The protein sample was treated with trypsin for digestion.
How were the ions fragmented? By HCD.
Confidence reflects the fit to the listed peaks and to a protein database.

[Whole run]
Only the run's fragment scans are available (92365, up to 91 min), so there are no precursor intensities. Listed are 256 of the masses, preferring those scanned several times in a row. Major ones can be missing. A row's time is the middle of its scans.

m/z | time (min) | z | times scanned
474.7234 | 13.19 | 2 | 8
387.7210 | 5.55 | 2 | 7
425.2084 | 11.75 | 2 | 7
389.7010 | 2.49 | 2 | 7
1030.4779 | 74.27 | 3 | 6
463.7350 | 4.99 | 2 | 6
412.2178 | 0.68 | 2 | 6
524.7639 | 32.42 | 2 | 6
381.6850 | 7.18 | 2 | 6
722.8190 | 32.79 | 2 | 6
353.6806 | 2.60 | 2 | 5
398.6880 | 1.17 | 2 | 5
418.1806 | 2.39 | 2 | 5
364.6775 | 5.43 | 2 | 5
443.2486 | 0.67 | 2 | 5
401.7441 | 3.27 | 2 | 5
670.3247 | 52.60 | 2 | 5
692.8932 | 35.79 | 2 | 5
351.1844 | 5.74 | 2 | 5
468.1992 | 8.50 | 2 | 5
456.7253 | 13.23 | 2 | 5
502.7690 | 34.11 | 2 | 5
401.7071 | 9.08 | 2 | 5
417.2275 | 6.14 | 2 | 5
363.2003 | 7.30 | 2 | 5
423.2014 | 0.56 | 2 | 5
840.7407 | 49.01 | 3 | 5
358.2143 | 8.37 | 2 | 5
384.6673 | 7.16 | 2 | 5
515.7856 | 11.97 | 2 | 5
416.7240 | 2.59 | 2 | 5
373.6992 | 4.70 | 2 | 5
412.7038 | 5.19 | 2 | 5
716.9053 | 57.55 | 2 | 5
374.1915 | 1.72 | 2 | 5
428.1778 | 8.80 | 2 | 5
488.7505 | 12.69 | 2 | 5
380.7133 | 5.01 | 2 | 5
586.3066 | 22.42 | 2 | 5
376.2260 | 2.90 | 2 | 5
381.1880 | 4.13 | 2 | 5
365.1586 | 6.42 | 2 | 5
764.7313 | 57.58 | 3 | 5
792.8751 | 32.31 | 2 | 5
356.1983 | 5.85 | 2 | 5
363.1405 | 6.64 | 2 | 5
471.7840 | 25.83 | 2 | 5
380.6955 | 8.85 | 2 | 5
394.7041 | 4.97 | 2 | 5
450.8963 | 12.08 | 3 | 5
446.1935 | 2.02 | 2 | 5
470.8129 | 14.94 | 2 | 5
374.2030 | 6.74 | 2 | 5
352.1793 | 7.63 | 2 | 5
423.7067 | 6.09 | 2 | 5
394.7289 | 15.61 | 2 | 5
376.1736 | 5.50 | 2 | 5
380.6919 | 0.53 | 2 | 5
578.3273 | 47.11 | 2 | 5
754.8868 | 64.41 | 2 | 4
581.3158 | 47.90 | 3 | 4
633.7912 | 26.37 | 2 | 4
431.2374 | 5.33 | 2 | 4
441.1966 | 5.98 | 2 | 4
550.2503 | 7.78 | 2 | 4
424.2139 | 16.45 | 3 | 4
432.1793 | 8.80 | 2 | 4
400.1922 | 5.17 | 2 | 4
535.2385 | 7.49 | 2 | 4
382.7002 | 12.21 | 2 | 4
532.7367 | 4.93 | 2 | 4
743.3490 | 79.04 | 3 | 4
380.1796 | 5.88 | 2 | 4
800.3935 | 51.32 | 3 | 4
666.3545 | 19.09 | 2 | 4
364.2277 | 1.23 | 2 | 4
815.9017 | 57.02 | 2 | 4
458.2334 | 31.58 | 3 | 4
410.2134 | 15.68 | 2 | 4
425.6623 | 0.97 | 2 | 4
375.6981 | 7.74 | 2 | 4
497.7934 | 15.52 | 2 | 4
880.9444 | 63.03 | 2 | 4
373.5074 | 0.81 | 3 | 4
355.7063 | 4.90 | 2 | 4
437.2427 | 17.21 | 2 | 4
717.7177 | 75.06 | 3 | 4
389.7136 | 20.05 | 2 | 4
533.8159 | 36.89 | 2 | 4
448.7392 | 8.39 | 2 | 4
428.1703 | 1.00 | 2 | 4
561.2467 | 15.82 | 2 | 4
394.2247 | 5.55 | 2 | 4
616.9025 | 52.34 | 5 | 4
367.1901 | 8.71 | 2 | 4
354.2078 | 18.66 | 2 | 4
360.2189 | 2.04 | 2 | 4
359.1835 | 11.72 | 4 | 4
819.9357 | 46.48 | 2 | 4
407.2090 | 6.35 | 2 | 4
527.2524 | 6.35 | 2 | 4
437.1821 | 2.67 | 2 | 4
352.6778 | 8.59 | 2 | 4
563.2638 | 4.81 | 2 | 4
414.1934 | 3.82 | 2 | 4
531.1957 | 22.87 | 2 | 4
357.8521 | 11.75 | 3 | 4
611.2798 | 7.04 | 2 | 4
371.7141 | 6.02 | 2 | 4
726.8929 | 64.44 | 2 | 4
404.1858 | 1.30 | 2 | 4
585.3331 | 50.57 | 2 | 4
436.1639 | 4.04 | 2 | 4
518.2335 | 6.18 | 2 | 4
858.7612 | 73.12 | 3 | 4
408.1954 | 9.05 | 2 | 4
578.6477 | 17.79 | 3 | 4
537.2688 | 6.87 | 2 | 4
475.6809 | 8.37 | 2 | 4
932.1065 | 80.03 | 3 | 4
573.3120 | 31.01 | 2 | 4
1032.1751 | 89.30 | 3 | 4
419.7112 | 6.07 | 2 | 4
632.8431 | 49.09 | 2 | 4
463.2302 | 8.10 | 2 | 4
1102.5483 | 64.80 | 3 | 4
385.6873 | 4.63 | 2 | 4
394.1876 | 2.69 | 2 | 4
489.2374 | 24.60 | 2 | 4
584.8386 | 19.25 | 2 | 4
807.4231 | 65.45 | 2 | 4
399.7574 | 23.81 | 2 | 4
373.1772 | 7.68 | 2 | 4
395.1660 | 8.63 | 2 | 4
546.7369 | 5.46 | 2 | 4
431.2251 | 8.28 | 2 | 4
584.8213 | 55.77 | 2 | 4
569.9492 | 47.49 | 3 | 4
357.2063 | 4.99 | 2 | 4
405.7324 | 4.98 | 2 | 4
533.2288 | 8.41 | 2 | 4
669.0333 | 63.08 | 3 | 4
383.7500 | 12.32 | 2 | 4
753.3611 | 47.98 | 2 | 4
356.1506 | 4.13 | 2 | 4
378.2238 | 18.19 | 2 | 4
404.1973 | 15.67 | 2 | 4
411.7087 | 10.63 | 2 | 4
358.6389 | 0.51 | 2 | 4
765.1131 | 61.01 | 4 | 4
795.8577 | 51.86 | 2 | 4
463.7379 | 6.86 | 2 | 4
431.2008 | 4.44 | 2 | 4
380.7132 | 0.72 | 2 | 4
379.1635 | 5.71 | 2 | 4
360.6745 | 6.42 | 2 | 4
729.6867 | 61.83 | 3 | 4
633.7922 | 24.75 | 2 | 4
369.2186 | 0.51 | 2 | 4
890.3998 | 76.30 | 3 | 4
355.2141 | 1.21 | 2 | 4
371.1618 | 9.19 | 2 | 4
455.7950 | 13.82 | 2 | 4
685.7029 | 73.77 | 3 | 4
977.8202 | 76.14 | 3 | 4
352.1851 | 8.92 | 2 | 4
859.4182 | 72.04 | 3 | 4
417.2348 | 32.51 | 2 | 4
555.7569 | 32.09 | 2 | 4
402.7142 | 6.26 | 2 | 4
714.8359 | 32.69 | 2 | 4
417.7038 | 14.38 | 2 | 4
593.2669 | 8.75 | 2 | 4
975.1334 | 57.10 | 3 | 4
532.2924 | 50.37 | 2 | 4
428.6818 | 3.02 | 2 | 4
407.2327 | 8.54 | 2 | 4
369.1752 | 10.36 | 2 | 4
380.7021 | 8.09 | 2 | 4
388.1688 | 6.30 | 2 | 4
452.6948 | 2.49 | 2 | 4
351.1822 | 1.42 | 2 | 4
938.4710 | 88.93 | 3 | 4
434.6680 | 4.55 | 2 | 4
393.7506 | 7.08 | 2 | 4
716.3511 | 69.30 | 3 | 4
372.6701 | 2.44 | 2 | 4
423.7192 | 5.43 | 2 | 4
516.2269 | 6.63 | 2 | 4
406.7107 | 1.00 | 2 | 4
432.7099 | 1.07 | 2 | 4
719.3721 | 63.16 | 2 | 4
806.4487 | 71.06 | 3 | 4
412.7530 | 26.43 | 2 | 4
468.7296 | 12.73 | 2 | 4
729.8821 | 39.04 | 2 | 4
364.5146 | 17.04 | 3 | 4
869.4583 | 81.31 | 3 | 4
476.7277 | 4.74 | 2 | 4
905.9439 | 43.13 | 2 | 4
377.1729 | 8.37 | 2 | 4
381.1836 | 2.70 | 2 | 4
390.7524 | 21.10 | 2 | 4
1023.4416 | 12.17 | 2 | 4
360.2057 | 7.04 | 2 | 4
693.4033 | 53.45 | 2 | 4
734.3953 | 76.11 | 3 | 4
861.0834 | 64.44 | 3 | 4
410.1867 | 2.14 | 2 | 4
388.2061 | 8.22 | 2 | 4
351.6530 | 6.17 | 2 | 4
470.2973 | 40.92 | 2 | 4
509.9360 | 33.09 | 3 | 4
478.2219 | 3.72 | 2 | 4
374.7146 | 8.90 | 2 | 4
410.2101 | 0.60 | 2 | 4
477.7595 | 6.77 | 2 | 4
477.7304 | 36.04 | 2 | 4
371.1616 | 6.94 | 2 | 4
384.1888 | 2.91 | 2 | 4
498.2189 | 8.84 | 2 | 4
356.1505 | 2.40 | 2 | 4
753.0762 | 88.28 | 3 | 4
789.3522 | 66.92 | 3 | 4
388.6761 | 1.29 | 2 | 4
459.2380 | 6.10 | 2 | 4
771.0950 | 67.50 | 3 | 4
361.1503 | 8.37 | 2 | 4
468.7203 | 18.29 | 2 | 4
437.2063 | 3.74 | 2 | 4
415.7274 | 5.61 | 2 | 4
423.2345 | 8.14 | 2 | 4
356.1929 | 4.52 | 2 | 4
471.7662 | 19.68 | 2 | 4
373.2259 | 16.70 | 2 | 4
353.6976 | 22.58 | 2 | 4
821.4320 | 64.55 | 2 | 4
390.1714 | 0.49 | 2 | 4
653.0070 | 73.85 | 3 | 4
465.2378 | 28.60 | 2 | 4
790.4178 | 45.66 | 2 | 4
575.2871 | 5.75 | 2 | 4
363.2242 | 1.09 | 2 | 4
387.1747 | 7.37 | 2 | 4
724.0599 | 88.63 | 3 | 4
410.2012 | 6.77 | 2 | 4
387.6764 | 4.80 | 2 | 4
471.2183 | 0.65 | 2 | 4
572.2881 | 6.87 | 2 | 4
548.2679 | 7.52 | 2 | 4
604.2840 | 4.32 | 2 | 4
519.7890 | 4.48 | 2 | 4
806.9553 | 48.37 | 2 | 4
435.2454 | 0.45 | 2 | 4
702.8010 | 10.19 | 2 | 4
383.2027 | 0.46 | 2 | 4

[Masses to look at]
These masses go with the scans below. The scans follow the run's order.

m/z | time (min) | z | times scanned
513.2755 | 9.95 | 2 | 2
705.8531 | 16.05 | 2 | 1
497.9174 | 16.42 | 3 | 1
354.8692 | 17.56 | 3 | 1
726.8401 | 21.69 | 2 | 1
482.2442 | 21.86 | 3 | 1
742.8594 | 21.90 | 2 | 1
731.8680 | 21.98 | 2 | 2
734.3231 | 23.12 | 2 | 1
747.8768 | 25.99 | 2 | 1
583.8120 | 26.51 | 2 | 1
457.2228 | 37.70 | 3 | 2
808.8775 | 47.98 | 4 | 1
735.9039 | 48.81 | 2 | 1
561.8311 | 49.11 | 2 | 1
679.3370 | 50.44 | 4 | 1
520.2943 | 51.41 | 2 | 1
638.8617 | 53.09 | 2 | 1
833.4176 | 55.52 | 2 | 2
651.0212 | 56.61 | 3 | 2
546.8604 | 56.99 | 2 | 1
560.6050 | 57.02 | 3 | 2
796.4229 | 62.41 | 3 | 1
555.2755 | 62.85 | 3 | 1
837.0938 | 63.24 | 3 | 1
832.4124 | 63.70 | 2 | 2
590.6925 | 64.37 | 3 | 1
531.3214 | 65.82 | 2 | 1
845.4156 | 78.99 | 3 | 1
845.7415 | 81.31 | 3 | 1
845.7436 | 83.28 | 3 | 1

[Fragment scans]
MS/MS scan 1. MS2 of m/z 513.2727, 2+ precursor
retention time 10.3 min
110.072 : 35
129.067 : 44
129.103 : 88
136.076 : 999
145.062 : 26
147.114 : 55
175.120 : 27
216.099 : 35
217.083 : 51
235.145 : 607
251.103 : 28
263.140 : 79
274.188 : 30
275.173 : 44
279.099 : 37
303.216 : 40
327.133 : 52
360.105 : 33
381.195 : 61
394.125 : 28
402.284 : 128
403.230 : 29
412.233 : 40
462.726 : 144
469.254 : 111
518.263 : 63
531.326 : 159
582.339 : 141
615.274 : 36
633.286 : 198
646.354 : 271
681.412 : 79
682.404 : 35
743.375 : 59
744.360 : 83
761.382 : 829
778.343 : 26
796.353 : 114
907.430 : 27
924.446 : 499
Assignments: 110.072 immonium H, 129.067 b2, 129.103 y1-H2O, 147.114 y1, 216.099 b3, 275.173 y3, 327.133 b4-H2O, 412.233 y4, 469.254 y5, 582.339 y6, 681.412 y7
Candidates, best first:
1. AGSEVLGHAGK (0.90)
Apparently also in the isolation window: VYDDEVRK [z=2] - 263.140 b2, 303.216 y2, 402.284 y3, 531.326 y4, 646.354 y5, 761.382 y6, 924.446 y7

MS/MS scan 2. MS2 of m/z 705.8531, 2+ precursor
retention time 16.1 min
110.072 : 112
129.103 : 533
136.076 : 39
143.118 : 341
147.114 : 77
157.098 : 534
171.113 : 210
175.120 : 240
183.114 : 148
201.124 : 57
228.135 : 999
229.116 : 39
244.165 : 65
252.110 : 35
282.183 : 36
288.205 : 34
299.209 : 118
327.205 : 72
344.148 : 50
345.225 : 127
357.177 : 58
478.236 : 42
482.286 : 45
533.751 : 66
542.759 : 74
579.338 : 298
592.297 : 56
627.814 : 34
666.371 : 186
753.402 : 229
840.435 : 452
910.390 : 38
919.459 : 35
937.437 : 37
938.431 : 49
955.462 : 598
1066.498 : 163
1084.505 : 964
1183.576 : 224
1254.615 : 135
Assignments: 110.072 immonium H, 129.103 a2, 143.118 int. VA-CO, 157.098 b2, 171.113 int. VA, 175.120 y1, 228.135 b3, 288.205 y2, 299.209 a4, 327.205 b4, 344.148 int. VED, 345.225 y3, 478.236 y9++, 482.286 y4, 533.751 b11++, 542.759 y10++, 579.338 y5, 592.297 y11++, 627.814 y12++, 666.371 y6, 753.402 y7, 840.435 y8, 938.431 y9-NH3, 955.462 y9, 1084.505 y10, 1183.576 y11, 1254.615 y12
Candidates, best first:
1. GVAVEDSSSPHGIR (0.99)

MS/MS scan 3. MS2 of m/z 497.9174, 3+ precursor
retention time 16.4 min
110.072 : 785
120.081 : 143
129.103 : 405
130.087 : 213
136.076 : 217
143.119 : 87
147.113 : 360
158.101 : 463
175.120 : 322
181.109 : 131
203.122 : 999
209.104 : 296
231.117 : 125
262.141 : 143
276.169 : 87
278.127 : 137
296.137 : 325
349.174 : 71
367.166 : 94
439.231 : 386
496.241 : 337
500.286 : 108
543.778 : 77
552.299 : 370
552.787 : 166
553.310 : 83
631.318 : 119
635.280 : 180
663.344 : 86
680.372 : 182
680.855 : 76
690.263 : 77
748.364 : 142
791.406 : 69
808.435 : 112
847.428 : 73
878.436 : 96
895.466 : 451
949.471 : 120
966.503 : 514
Assignments: 110.072 immonium H, 136.076 immonium Y, 175.120 y1, 181.109 int. AH-CO, 203.122 a2, 209.104 int. AH, 231.117 b2, 276.169 y2, 278.127 int. SAH-H2O, 296.137 int. SAH, 439.231 y3, 631.318 y11++, 663.344 y5-NH3, 680.372 y5, 680.855 y12++, 791.406 y6-NH3, 808.435 y6, 878.436 y7-NH3, 895.466 y7, 949.471 y8-NH3, 966.503 y8
Candidates, best first:
1. MVSAHASQQIYTR (0.99)

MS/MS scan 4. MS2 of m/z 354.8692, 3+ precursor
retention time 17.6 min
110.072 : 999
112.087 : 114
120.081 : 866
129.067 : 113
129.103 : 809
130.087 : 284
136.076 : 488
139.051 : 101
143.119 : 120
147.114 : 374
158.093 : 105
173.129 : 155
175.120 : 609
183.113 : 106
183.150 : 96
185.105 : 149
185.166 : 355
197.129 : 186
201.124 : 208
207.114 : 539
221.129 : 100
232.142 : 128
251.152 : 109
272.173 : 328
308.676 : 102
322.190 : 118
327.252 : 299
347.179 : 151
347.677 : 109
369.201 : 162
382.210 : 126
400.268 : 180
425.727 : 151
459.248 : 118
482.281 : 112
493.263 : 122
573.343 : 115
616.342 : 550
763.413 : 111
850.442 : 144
Assignments: 112.087 immonium R-NH3, 120.081 immonium F, 158.093 y1-NH3, 175.120 y1, 185.166 a2, 272.173 y2, 308.676 y5++, 382.210 y6++, 400.268 y3, 425.727 y7++, 616.342 y5, 763.413 y6, 850.442 y7
Candidates, best first:
1. VISFSEKPR (0.99)

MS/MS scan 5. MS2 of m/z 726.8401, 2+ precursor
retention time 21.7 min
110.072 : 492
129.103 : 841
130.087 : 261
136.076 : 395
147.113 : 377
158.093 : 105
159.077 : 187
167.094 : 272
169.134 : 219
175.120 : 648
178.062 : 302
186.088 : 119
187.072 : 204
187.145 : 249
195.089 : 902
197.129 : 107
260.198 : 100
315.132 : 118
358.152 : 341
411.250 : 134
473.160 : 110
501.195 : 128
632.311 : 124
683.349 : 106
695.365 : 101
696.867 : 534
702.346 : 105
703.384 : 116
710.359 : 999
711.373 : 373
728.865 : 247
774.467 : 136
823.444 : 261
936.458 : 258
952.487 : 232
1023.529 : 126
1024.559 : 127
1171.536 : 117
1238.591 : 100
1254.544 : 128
Assignments: 110.072 immonium H, 158.093 y1-NH3, 159.077 a2, 175.120 y1, 187.072 b2, 315.132 int. AEN, 411.250 y3, 501.195 b5, 710.359 y6, 823.444 y7, 952.487 y8, 1023.529 y9
Candidates, best first:
1. DAENAEIPSDVHR (0.99)

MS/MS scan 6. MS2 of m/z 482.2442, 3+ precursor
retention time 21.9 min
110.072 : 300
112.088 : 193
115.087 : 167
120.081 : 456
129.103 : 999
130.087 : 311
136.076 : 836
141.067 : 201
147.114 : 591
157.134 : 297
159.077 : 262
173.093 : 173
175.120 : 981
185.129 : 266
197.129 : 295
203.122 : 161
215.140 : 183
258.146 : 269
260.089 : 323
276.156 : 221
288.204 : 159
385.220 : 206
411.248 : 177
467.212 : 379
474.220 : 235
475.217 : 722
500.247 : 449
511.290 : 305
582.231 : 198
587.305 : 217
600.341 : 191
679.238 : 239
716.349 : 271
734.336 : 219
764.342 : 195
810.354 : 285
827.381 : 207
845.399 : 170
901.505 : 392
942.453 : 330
Assignments: 129.103 y1-H2O, 130.087 y1-NH3, 147.114 y1, 258.146 y2-H2O, 276.156 y2, 474.220 y4, 511.290 b5-H2O, 587.305 y5, 600.341 b6, 716.349 y6, 827.381 y7-H2O, 845.399 y7
Candidates, best first:
1. KLDATAEELS[Dehydrated]EEK (0.55)
2. KLDATAEELSE[Dehydrated]EK (0.30)
3. none of these (0.15)
Localization is not certain.

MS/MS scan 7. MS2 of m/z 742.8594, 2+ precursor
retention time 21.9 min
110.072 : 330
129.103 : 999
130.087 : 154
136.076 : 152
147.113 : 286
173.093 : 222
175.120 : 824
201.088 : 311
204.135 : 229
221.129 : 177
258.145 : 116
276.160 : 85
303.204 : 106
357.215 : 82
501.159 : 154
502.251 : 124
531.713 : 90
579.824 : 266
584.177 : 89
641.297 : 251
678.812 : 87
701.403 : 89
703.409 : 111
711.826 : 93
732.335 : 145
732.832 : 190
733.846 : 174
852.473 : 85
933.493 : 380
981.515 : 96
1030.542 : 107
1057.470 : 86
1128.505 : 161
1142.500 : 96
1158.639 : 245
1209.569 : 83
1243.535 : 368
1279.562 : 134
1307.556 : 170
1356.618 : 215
Assignments: 129.103 y1-H2O, 130.087 y1-NH3, 147.113 y1, 258.145 y2-H2O, 276.160 y2, 357.215 b3, 678.812 y12++, 1057.470 y9, 1128.505 y10, 1209.569 b11, 1243.535 y11, 1356.618 y12
Candidates, best first:
1. KLDATAEELSEEK, carrying a sodium ion in place of a proton (+21.982 Da) at an undetermined site (0.90)

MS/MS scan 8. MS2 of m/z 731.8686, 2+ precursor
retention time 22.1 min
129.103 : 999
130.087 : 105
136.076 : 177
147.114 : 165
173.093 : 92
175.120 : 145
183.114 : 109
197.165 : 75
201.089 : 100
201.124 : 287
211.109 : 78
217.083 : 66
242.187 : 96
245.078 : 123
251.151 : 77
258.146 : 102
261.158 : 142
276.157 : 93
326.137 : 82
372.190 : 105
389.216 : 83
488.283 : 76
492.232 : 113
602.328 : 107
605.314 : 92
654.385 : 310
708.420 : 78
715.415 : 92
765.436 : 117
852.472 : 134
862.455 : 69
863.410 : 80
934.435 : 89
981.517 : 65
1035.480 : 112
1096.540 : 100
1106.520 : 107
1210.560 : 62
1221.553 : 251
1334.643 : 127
Relative to scan 7, this peptide measures about 21.98 Da lighter. Recurring here: scan 7's y1 and y2. Shifted by that mass: that scan's y9 to 1035.480, y10 to 1106.520, y11 to 1221.553, y12 to 1334.643.
Assignments: 129.103 y1-H2O, 130.087 y1-NH3, 147.114 y1, 242.187 b2, 258.146 y2-H2O, 276.157 y2, 492.232 y4, 605.314 y5, 863.410 y7, 934.435 y8, 1035.480 y9, 1106.520 y10, 1221.553 y11, 1334.643 y12
Candidates, best first:
1. KLDATAEELSEEK (0.99)
Apparently also in the isolation window: AEYDESGPSIVHR [z=2] - 175.120 y1, 201.089 b2, 708.420 y6, 765.436 y7, 852.472 y8, 981.517 y9, 1096.540 y10

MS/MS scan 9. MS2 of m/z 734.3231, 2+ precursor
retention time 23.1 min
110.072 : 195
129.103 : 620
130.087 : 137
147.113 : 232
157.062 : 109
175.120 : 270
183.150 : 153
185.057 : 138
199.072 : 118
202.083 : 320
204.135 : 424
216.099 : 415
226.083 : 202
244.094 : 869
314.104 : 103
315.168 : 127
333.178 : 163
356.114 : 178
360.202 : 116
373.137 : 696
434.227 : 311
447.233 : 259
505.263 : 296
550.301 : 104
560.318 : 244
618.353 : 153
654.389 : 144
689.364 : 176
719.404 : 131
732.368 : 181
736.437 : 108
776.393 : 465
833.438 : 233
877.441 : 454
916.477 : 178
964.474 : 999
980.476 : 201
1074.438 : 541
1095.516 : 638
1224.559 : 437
Assignments: 175.120 y1, 202.083 int. SGG, 216.099 a2, 226.083 b2-H2O, 244.094 b2, 315.168 int. LSGG, 356.114 b3-NH3, 360.202 y4, 373.137 b3, 447.233 y5, 560.318 y6, 689.364 y7, 776.393 y8, 877.441 y9, 964.474 y10, 1095.516 y11, 1224.559 y12
Candidates, best first:
1. NEEMSTSELSGGAR (0.99)

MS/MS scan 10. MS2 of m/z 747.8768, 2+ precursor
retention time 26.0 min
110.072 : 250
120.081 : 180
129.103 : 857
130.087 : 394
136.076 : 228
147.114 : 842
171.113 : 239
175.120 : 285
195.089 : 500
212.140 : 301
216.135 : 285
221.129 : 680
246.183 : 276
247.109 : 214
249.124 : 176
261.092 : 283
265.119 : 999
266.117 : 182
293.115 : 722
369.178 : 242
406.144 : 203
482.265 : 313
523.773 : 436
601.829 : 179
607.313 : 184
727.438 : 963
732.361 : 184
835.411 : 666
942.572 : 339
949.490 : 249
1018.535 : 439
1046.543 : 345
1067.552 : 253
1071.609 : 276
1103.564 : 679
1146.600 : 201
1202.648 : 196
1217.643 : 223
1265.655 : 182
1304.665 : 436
Assignments: 129.103 y1-H2O, 130.087 y1-NH3, 136.076 immonium Y, 147.114 y1, 246.183 y2, 265.119 a2, 293.115 b2, 369.178 int. PAAE, 406.144 b3-H2O, 482.265 int. PAAEL, 601.829 y11++, 727.438 y7, 942.572 y9, 1071.609 y10, 1202.648 y11
Candidates, best first:
1. EYMESKPAAELVK (0.99)

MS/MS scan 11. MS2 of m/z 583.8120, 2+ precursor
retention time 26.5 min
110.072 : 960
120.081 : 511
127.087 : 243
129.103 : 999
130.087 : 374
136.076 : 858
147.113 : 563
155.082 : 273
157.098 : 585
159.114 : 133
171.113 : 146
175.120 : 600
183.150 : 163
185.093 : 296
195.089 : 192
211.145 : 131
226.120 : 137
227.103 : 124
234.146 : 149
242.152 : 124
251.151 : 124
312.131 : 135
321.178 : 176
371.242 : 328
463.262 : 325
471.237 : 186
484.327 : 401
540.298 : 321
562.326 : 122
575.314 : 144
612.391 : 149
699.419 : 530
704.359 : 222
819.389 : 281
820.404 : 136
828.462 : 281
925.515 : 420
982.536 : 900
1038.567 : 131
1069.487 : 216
Assignments: 157.098 a2, 175.120 y1, 185.093 b2, 371.242 y3, 463.262 y8++, 484.327 y4, 540.298 y10++, 612.391 y5, 699.419 y6, 828.462 y7, 925.515 y8, 982.536 y9
Candidates, best first:
1. SPGPESQLPVR (0.99)

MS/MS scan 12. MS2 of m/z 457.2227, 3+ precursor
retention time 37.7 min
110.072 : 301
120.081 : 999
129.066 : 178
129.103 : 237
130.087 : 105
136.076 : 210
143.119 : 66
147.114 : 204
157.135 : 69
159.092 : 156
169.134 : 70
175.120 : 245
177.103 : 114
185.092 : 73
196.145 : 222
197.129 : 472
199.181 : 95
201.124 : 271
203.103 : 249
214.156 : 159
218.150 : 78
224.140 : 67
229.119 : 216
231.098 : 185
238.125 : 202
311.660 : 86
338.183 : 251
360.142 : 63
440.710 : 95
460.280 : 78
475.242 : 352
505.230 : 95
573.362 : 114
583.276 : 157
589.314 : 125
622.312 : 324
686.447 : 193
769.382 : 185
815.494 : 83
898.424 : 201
Assignments: 110.072 immonium H, 120.081 immonium F, 136.076 immonium Y, 175.120 y1, 203.103 int. TE-CO, 214.156 a2, 224.140 b2-H2O, 231.098 int. TE, 238.125 y3++, 311.660 y4++, 338.183 y2, 360.142 int. TEE, 440.710 y6-H2O++, 475.242 y3, 505.230 y7-H2O++, 583.276 b5-H2O, 622.312 y4, 769.382 y5, 898.424 y6
Candidates, best first:
1. QITEEFFHYR (0.99)

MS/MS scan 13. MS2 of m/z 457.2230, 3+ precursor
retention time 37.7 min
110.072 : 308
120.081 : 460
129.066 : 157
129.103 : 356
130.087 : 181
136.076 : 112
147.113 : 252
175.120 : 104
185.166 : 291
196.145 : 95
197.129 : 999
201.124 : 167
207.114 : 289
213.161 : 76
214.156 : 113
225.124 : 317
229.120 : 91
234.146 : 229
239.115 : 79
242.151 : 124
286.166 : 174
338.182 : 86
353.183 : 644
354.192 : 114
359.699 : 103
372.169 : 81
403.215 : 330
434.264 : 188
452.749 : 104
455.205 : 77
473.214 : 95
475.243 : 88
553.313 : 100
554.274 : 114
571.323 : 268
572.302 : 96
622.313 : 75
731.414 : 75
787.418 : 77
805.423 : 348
Same precursor as scan 12 and at about the same time. Recurring here: scan 12's y1, y2, y3 and y4.
Assignments: 110.072 immonium H, 120.081 immonium F, 136.076 immonium Y, 175.120 y1, 214.156 a2, 225.124 b2-NH3, 242.151 b2, 338.182 y2, 475.243 y3, 622.313 y4
Candidates, best first:
1. QITEEFFHYR (0.99)

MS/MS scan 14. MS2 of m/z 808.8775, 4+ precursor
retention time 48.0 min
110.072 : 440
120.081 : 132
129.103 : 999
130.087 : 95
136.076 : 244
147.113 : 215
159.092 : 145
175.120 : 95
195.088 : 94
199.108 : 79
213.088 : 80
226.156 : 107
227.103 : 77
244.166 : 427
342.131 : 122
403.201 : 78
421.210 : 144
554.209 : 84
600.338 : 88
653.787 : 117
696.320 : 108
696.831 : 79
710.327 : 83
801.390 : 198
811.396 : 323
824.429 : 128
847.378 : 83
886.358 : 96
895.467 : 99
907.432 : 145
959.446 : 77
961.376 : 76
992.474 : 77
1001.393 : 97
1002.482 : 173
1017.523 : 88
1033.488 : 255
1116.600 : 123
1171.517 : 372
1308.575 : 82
Assignments: 129.103 y1-H2O, 130.087 y1-NH3, 136.076 immonium Y, 147.113 y1, 159.092 immonium W, 226.156 b2, 227.103 b4-NH3++, 244.166 y2, 342.131 int. PED, 403.201 int. KEY-H2O, 421.210 int. KEY, 554.209 int. PDPED, 653.787 b10++, 710.327 b11++, 801.390 y14++, 886.358 b7, 907.432 y16++, 1033.488 y9
Candidates, best first:
1. KPEDWDDKEYIPDPEDVKPEGYDDIPK (0.90)

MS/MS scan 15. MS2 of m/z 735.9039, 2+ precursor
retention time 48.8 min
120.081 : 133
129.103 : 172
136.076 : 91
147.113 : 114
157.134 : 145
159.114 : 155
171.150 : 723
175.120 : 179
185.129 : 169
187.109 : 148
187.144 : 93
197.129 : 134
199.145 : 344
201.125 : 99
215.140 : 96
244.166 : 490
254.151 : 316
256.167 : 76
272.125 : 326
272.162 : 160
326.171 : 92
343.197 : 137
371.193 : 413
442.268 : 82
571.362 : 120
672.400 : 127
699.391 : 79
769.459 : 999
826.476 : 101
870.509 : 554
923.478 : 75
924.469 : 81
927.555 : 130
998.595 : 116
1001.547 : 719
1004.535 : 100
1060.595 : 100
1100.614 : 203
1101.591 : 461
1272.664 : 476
Assignments: 159.114 int. SV-CO, 171.150 a2, 175.120 y1, 187.109 int. SV, 199.145 b2, 201.125 int. LS, 256.167 b3, 272.125 int. VGD, 343.197 a4, 371.193 b4, 571.362 y5, 672.400 y6, 769.459 y7, 870.509 y8, 1001.547 y9, 1100.614 y10, 1272.664 y12
Candidates, best first:
1. VVGDVMTPTPLSVR (0.99)

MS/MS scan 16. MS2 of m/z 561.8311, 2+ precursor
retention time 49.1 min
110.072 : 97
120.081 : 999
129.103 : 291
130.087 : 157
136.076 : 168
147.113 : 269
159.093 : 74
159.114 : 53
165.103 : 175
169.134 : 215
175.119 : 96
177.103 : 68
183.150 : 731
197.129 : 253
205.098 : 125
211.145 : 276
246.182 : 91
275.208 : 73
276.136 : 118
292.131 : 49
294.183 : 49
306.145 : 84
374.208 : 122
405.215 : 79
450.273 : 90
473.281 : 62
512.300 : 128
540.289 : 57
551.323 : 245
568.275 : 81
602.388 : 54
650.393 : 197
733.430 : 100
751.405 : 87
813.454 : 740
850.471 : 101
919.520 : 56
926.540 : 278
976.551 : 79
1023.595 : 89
Assignments: 120.081 immonium F, 129.103 y1-H2O, 130.087 y1-NH3, 136.076 immonium Y, 147.113 y1, 169.134 a2, 177.103 int. GF-CO, 183.150 int. PI-CO, 197.129 b2, 205.098 int. GF, 211.145 int. PI, 246.182 y2, 306.145 int. TGF, 374.208 int. PIY, 405.215 int. VTGF, 450.273 y4, 473.281 b4, 512.300 y9++, 551.323 y5, 650.393 y6, 813.454 y7, 926.540 y8, 976.551 b9, 1023.595 y9
Candidates, best first:
1. VPIYVTGFVK (0.99)

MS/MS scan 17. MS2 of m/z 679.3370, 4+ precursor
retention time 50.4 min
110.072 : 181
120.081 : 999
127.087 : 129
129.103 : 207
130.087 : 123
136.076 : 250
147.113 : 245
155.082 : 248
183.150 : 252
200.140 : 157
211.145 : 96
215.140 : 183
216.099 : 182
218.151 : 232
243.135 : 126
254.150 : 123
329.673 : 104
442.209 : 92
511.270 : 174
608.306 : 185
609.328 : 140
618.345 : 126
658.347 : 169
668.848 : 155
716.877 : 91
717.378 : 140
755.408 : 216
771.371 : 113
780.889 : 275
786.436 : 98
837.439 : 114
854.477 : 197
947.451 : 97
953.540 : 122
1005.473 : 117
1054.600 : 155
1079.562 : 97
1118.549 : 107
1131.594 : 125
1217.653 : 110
Assignments: 110.072 immonium H, 120.081 immonium F, 129.103 y1-H2O, 130.087 y1-NH3, 136.076 immonium Y, 147.113 y1, 183.150 a2, 200.140 y2-H2O, 211.145 b2, 216.099 int. SQ, 218.151 y2, 329.673 b5++, 511.270 b4, 609.328 y11++, 618.345 y6, 658.347 b5, 716.877 y13++, 717.378 y13++ isotope, 755.408 y7, 771.371 b6-H2O, 837.439 y8-NH3, 854.477 y8, 947.451 b8, 953.540 y9, 1054.600 y10, 1217.653 y11
Candidates, best first:
1. PIYHFMGTSTFSQYTVVHDVSVAK (0.99)

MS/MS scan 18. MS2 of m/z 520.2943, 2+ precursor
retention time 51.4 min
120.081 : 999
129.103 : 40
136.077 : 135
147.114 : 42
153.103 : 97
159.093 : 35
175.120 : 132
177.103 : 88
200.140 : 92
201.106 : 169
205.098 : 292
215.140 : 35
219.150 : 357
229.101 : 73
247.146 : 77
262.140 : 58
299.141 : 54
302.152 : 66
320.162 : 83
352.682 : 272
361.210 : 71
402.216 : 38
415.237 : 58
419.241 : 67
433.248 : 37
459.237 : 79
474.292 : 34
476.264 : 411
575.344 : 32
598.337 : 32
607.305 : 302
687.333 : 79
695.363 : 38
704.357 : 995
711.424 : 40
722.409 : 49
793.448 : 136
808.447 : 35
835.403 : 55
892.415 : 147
Assignments: 120.081 immonium F, 129.103 y1-H2O, 147.114 y1, 219.150 a2, 247.146 b2, 262.140 y2, 302.152 int. AFT-H2O, 320.162 int. AFT, 361.210 y3, 433.248 int. AFTL, 474.292 y4, 575.344 y5, 722.409 y6, 793.448 y7
Candidates, best first:
1. FVAFTLVDK (0.99)
Apparently also in the isolation window: FGMPMGPFR [z=2] - 175.120 y1, 205.098 b2, 419.241 y3, 476.264 y4, 607.305 y5, 704.357 y6, 835.403 y7, 892.415 y8

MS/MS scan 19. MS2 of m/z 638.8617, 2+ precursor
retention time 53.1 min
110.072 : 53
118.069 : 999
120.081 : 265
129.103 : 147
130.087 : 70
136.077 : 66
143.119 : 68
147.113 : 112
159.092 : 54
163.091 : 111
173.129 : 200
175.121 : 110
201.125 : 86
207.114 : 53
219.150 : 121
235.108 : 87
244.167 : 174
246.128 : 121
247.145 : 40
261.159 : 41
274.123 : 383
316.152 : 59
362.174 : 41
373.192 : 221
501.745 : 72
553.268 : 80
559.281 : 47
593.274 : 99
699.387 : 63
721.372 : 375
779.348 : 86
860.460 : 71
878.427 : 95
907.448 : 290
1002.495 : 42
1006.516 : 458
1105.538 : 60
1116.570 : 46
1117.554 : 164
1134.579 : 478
Assignments: nothing assigned
Candidates, best first: not identified

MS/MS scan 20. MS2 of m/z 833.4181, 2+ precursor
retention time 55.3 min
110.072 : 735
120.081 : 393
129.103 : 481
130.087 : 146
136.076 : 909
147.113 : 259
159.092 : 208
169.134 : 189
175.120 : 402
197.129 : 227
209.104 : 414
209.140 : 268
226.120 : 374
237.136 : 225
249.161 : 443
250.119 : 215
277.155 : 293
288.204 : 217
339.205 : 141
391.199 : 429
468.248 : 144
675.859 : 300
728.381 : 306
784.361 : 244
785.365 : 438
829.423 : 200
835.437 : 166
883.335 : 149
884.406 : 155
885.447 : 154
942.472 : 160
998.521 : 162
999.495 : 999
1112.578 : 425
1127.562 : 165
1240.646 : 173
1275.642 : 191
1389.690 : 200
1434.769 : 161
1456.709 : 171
Assignments: 136.076 immonium Y, 175.120 y1, 249.161 a2, 277.155 b2, 391.199 b3, 942.472 y7, 999.495 y8, 1112.578 y9, 1275.642 y10, 1389.690 y11
Candidates, best first:
1. YLNYLGYEVNYVR (0.99)

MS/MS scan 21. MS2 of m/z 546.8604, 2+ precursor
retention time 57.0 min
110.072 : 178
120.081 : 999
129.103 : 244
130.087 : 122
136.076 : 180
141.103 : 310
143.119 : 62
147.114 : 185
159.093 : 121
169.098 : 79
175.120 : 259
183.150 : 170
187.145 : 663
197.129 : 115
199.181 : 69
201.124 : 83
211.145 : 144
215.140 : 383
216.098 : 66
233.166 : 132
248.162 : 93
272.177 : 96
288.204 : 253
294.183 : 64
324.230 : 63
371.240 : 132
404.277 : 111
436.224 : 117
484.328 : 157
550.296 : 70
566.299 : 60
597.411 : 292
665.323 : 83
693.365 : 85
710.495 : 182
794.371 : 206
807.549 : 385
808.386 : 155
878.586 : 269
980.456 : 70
Assignments: 175.120 y1, 187.145 a2, 197.129 b2-H2O, 215.140 b2, 324.230 int. PLI, 371.240 y3, 404.277 y7++, 484.328 y4, 597.411 y5, 710.495 y6, 807.549 y7, 878.586 y8
Candidates, best first:
1. TIAPLILPVR (0.99)

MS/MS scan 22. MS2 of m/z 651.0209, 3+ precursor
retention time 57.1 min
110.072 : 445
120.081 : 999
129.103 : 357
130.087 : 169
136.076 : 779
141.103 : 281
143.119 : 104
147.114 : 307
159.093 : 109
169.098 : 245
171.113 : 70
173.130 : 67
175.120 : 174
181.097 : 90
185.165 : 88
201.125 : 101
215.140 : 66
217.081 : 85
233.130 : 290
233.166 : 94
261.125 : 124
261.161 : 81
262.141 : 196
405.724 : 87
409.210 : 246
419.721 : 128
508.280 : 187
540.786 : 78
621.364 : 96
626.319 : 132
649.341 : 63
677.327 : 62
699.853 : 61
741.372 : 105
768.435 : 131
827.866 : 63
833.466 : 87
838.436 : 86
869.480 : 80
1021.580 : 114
Assignments: 110.072 immonium H, 175.120 y1, 185.165 a2, 405.724 y7++, 540.786 y9++, 649.341 y11-NH3++, 741.372 y14-H2O++
Candidates, best first:
1. LVAPAAGGHPRNPHSRSAR (0.60)
2. AASTNGSSPPALKFLIYGR with an M+1 precursor (0.05)
3. none of these (0.35)
The fragments do not clearly separate these candidates.

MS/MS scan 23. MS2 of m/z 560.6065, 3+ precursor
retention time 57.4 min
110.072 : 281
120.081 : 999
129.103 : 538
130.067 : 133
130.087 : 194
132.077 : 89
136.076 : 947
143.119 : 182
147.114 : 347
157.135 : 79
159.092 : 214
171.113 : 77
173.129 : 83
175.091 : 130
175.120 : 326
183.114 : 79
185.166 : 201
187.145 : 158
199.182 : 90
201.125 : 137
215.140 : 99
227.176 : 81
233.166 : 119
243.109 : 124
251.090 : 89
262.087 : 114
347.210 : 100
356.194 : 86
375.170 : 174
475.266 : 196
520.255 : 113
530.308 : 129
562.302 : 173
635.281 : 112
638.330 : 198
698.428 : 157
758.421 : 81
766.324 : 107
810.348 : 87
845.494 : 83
Assignments: 136.076 immonium Y, 175.120 y1, 262.087 b2, 347.210 y3, 375.170 b3, 475.266 y4, 638.330 y5
Candidates, best first:
1. M[Oxidation]NLIYYDLYQATR (0.99)

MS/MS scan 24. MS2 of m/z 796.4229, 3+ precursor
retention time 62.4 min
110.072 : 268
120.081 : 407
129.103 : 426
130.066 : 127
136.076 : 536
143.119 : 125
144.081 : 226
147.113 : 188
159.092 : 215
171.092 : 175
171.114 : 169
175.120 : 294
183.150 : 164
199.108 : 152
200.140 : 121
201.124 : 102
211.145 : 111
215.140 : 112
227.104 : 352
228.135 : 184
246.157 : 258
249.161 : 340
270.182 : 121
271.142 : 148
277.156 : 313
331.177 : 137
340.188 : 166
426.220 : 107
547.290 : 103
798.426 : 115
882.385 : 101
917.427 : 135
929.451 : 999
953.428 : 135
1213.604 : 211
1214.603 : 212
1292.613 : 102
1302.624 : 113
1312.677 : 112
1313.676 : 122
Assignments: 110.072 immonium H, 136.076 immonium Y, 143.119 a2, 171.114 b2, 175.120 y1, 228.135 int. VAG, 270.182 b3, 426.220 y4, 917.427 y8, 1302.624 y12
Candidates, best first:
1. LGVVAGLGVYGVANSLYNVDGGHR (0.90)
Apparently also in the isolation window: IYVGNIPWGIDDAR [z=2] - 246.157 y2, 277.156 b2, 547.290 b5, 929.451 y8, 1213.604 y11, 1312.677 y12

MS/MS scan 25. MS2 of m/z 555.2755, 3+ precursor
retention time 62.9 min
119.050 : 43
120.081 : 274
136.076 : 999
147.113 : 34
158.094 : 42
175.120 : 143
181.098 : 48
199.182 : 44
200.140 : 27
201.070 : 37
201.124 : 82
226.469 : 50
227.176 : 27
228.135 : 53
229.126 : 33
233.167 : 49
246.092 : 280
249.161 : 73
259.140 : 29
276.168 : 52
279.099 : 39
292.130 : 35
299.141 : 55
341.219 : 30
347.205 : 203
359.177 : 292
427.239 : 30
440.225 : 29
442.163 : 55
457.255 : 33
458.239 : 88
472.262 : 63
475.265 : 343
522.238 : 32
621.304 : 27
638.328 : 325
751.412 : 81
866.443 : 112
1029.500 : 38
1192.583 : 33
Relative to scan 23, this peptide measures about 15.99 Da lighter. Shared peaks include scan 23's y1, y3, y4 and y5. Shifted by that mass: that scan's b2 to 246.092, b3 to 359.177.
Assignments: 136.076 immonium Y, 158.094 y1-NH3, 175.120 y1, 199.182 int. LI-CO, 200.140 int. NL-CO, 227.176 int. LI, 228.135 int. NL, 246.092 b2, 259.140 y2-NH3, 276.168 y2, 279.099 int. YD, 292.130 int. YQ, 341.219 int. NLI, 347.205 y3, 359.177 b3, 442.163 int. YYD, 457.255 y4-H2O, 458.239 y4-NH3, 472.262 b4, 475.265 y4, 621.304 y5-NH3, 638.328 y5, 751.412 y6, 866.443 y7, 1029.500 y8
Candidates, best first:
1. MNLIYYDLYQATR (0.99)

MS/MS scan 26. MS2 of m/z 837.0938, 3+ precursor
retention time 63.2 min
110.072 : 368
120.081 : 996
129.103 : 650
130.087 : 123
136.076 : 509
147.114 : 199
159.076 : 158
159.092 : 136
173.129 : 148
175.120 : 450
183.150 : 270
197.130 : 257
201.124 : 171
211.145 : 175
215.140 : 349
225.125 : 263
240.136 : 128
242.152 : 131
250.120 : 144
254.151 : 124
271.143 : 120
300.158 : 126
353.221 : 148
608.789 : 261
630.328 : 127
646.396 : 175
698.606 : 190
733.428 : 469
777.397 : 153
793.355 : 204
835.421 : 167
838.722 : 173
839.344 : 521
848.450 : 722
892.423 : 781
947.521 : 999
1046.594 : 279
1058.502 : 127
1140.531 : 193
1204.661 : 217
Assignments: 120.081 immonium F, 159.076 int. TG, 173.129 int. TV-CO, 175.120 y1, 197.130 b2, 201.124 int. TV, 215.140 int. IT, 630.328 b7, 646.396 y6, 733.428 y7, 777.397 b8, 848.450 y8, 892.423 b9, 947.521 y9, 1046.594 y10, 1058.502 b11-H2O, 1204.661 y12
Candidates, best first:
1. VPAGSFAFDPSTGAGTVVDSGTVITR (0.90)

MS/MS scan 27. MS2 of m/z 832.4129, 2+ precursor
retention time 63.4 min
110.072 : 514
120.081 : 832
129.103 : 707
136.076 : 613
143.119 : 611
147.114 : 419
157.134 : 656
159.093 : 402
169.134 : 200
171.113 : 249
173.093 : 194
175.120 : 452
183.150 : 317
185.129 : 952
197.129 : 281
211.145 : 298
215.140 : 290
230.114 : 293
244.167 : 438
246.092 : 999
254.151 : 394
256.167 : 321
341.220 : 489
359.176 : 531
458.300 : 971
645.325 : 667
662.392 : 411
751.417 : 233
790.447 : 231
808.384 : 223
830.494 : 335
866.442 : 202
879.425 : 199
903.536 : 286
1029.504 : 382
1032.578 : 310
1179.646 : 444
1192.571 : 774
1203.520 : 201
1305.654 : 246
The same neutral mass as scan 25, in a different charge state. Shared peaks include scan 25's b2, b3, y1, y6, y7 and y8.
Assignments: 136.076 immonium Y, 175.120 y1, 246.092 b2, 341.220 int. NLI, 359.176 b3, 751.417 y6, 866.442 y7, 1029.504 y8, 1192.571 y9, 1305.654 y10
Candidates, best first:
1. MNLIYYDLYQATR (0.99)

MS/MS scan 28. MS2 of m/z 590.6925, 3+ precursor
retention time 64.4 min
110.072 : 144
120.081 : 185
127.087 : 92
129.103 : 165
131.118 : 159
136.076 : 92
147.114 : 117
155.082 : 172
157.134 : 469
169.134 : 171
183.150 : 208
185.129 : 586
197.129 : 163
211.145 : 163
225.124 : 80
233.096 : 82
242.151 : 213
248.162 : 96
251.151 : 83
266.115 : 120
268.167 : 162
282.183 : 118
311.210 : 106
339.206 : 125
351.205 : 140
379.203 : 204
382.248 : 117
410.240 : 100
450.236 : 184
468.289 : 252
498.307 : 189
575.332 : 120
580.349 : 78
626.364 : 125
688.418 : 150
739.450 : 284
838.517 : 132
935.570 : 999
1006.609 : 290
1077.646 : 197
Assignments: 110.072 immonium H, 127.087 int. GP-CO, 129.103 y1-H2O, 147.114 y1, 155.082 int. GP, 157.134 a2, 169.134 int. PV-CO, 183.150 int. PL-CO, 185.129 b2, 197.129 int. PV, 211.145 int. PL, 242.151 int. LQ, 248.162 y2, 251.151 int. HL, 268.167 int. GPL, 282.183 int. PLA, 339.206 int. GPLA, 468.289 y8++, 498.307 y4, 575.332 int. PVLQH, 580.349 b6, 626.364 y5, 688.418 int. PVLQHL, 739.450 y6, 838.517 y7, 935.570 y8, 1006.609 y9, 1077.646 y10
Candidates, best first:
1. LALQGPLAAPVLQHLTK (0.99)

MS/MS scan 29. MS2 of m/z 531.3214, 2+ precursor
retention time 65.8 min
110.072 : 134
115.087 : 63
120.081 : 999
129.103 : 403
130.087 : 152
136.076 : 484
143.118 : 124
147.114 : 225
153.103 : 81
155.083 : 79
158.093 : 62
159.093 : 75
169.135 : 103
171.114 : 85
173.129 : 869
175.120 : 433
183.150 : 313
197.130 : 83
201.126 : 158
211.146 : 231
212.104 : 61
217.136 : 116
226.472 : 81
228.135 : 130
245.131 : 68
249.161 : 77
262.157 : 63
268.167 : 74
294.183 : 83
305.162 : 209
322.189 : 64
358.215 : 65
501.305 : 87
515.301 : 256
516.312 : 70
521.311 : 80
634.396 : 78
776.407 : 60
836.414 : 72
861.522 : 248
Assignments: 120.081 immonium F, 129.103 y1-H2O, 130.087 y1-NH3, 143.118 int. LG-CO, 147.114 y1, 171.114 int. LG, 173.129 a2, 201.126 b2, 228.135 int. LGG, 294.183 y2, 521.311 y5, 634.396 y6, 861.522 y9
Candidates, best first:
1. SLGGLLGGIFK (0.99)

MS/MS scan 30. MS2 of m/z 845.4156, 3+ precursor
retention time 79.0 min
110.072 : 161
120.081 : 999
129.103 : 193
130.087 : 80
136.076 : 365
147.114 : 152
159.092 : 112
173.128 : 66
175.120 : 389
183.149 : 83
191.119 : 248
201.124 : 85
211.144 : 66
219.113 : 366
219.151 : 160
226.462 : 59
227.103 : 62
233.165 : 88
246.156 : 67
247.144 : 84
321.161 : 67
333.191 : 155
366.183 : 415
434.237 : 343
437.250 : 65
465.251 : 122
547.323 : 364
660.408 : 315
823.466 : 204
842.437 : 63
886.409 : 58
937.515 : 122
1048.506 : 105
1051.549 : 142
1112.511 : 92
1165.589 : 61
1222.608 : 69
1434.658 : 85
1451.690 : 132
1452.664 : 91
Assignments: 120.081 immonium F, 136.076 immonium Y, 173.128 int. SL-CO, 175.120 y1, 191.119 a2, 201.124 int. SL, 219.113 b2, 219.151 int. FV-CO, 246.156 y2, 247.144 int. FV, 333.191 y3, 366.183 b3, 434.237 y4, 465.251 b4, 547.323 y5, 660.408 y6, 823.466 y7, 937.515 y8, 1051.549 y9, 1165.589 y10, 1222.608 y11, 1434.658 y13-NH3, 1451.690 y13
Candidates, best first:
1. AFFVFGDSLVDNGNNNYLLTSAR (0.75)
2. AFFVFGDSLVDNGNNNYLITSAR (0.20)
The I/L forms fit the peaks equally well.

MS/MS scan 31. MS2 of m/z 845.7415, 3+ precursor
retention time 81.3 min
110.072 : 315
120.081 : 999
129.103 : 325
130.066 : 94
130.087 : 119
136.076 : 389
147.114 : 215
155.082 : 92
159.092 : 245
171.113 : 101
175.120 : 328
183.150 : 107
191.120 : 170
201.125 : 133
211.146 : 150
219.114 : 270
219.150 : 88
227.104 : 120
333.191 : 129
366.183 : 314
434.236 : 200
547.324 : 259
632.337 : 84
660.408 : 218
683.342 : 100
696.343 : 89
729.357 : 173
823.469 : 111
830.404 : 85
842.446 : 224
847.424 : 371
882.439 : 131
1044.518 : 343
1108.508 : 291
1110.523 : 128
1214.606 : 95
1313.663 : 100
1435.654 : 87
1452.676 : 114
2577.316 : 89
Assignments: 120.081 immonium F, 136.076 immonium Y, 175.120 y1, 191.120 a2, 201.125 int. SL, 219.114 b2, 333.191 y3, 366.183 b3, 434.236 y4, 547.324 y5, 660.408 y6, 823.469 y7, 1435.654 y13-NH3, 1452.676 y13
Candidates, best first:
1. AFFVFGDSLVDN[Deamidated]GNNNYLITSAR (0.55)
2. AFFVFGDSLVDNGN[Deamidated]NNYLITSAR (0.15)
3. AFFVFGDSLVDNGNNN[Deamidated]YLITSAR (0.10)
4. AFFVFGDSLVDNGNN[Deamidated]NYLITSAR (0.10)

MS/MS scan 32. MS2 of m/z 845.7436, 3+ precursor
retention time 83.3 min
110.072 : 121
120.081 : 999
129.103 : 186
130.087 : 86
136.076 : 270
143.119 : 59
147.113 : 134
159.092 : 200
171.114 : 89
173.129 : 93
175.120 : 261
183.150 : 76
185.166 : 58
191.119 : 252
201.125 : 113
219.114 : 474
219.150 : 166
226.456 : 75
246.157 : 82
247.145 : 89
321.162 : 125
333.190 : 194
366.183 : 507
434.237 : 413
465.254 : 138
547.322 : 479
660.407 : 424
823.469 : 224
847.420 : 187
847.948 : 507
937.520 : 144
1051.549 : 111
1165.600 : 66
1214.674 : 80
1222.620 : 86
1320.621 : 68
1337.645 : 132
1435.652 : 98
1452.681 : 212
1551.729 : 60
Assignments: 120.081 immonium F, 136.076 immonium Y, 173.129 int. SL-CO, 175.120 y1, 191.119 a2, 201.125 int. SL, 219.114 b2, 219.150 int. FV-CO, 246.157 y2, 247.145 int. FV, 333.190 y3, 366.183 b3, 434.237 y4, 465.254 b4, 547.322 y5, 660.407 y6, 823.469 y7, 937.520 y8, 1051.549 y9, 1165.600 y10, 1222.620 y11, 1320.621 y12-NH3, 1337.645 y12, 1435.652 y13-NH3, 1452.681 y13
Candidates, best first:
1. AFFVFGDSLVDN[Deamidated]GNNNYLLTSAR (0.75)
2. AFFVFGDSLVDN[Deamidated]GNNNYLITSAR (0.25)
The I/L forms fit the peaks equally well.

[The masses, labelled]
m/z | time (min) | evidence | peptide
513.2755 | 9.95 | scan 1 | AGSEVLGHAGK
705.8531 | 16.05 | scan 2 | GVAVEDSSSPHGIR
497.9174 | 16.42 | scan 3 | MVSAHASQQIYTR
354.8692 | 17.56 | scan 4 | VISFSEKPR
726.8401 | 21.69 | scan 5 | DAENAEIPSDVHR
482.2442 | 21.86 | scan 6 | KLDATAEELS[Dehydrated]EEK (site uncertain)
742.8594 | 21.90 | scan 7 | KLDATAEELSEEK + a sodium ion in place of a proton (+21.982 Da) (site open)
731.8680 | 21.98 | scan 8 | KLDATAEELSEEK
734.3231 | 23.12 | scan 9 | NEEMSTSELSGGAR
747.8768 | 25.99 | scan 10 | EYMESKPAAELVK
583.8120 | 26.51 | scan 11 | SPGPESQLPVR
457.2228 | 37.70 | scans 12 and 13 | QITEEFFHYR
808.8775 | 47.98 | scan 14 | KPEDWDDKEYIPDPEDVKPEGYDDIPK
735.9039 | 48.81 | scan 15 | VVGDVMTPTPLSVR
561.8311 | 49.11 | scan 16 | VPIYVTGFVK
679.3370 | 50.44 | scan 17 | PIYHFMGTSTFSQYTVVHDVSVAK
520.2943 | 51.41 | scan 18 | FVAFTLVDK
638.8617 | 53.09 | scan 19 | unknown
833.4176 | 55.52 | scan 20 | YLNYLGYEVNYVR
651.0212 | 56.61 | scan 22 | LVAPAAGGHPRNPHSRSAR (uncertain)
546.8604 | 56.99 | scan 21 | TIAPLILPVR
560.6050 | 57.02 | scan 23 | M[Oxidation]NLIYYDLYQATR
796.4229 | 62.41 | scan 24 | LGVVAGLGVYGVANSLYNVDGGHR
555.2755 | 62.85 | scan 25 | MNLIYYDLYQATR
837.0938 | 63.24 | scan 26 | VPAGSFAFDPSTGAGTVVDSGTVITR
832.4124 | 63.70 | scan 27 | MNLIYYDLYQATR
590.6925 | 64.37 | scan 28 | LALQGPLAAPVLQHLTK
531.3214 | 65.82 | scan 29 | SLGGLLGGIFK
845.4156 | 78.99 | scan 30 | AFFVFGDSLVDNGNNNYLLTSAR (I or L uncertain)
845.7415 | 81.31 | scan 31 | AFFVFGDSLVDN[Deamidated]GNNNYLITSAR (uncertain)
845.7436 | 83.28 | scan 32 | AFFVFGDSLVDN[Deamidated]GNNNYLLTSAR (I or L uncertain)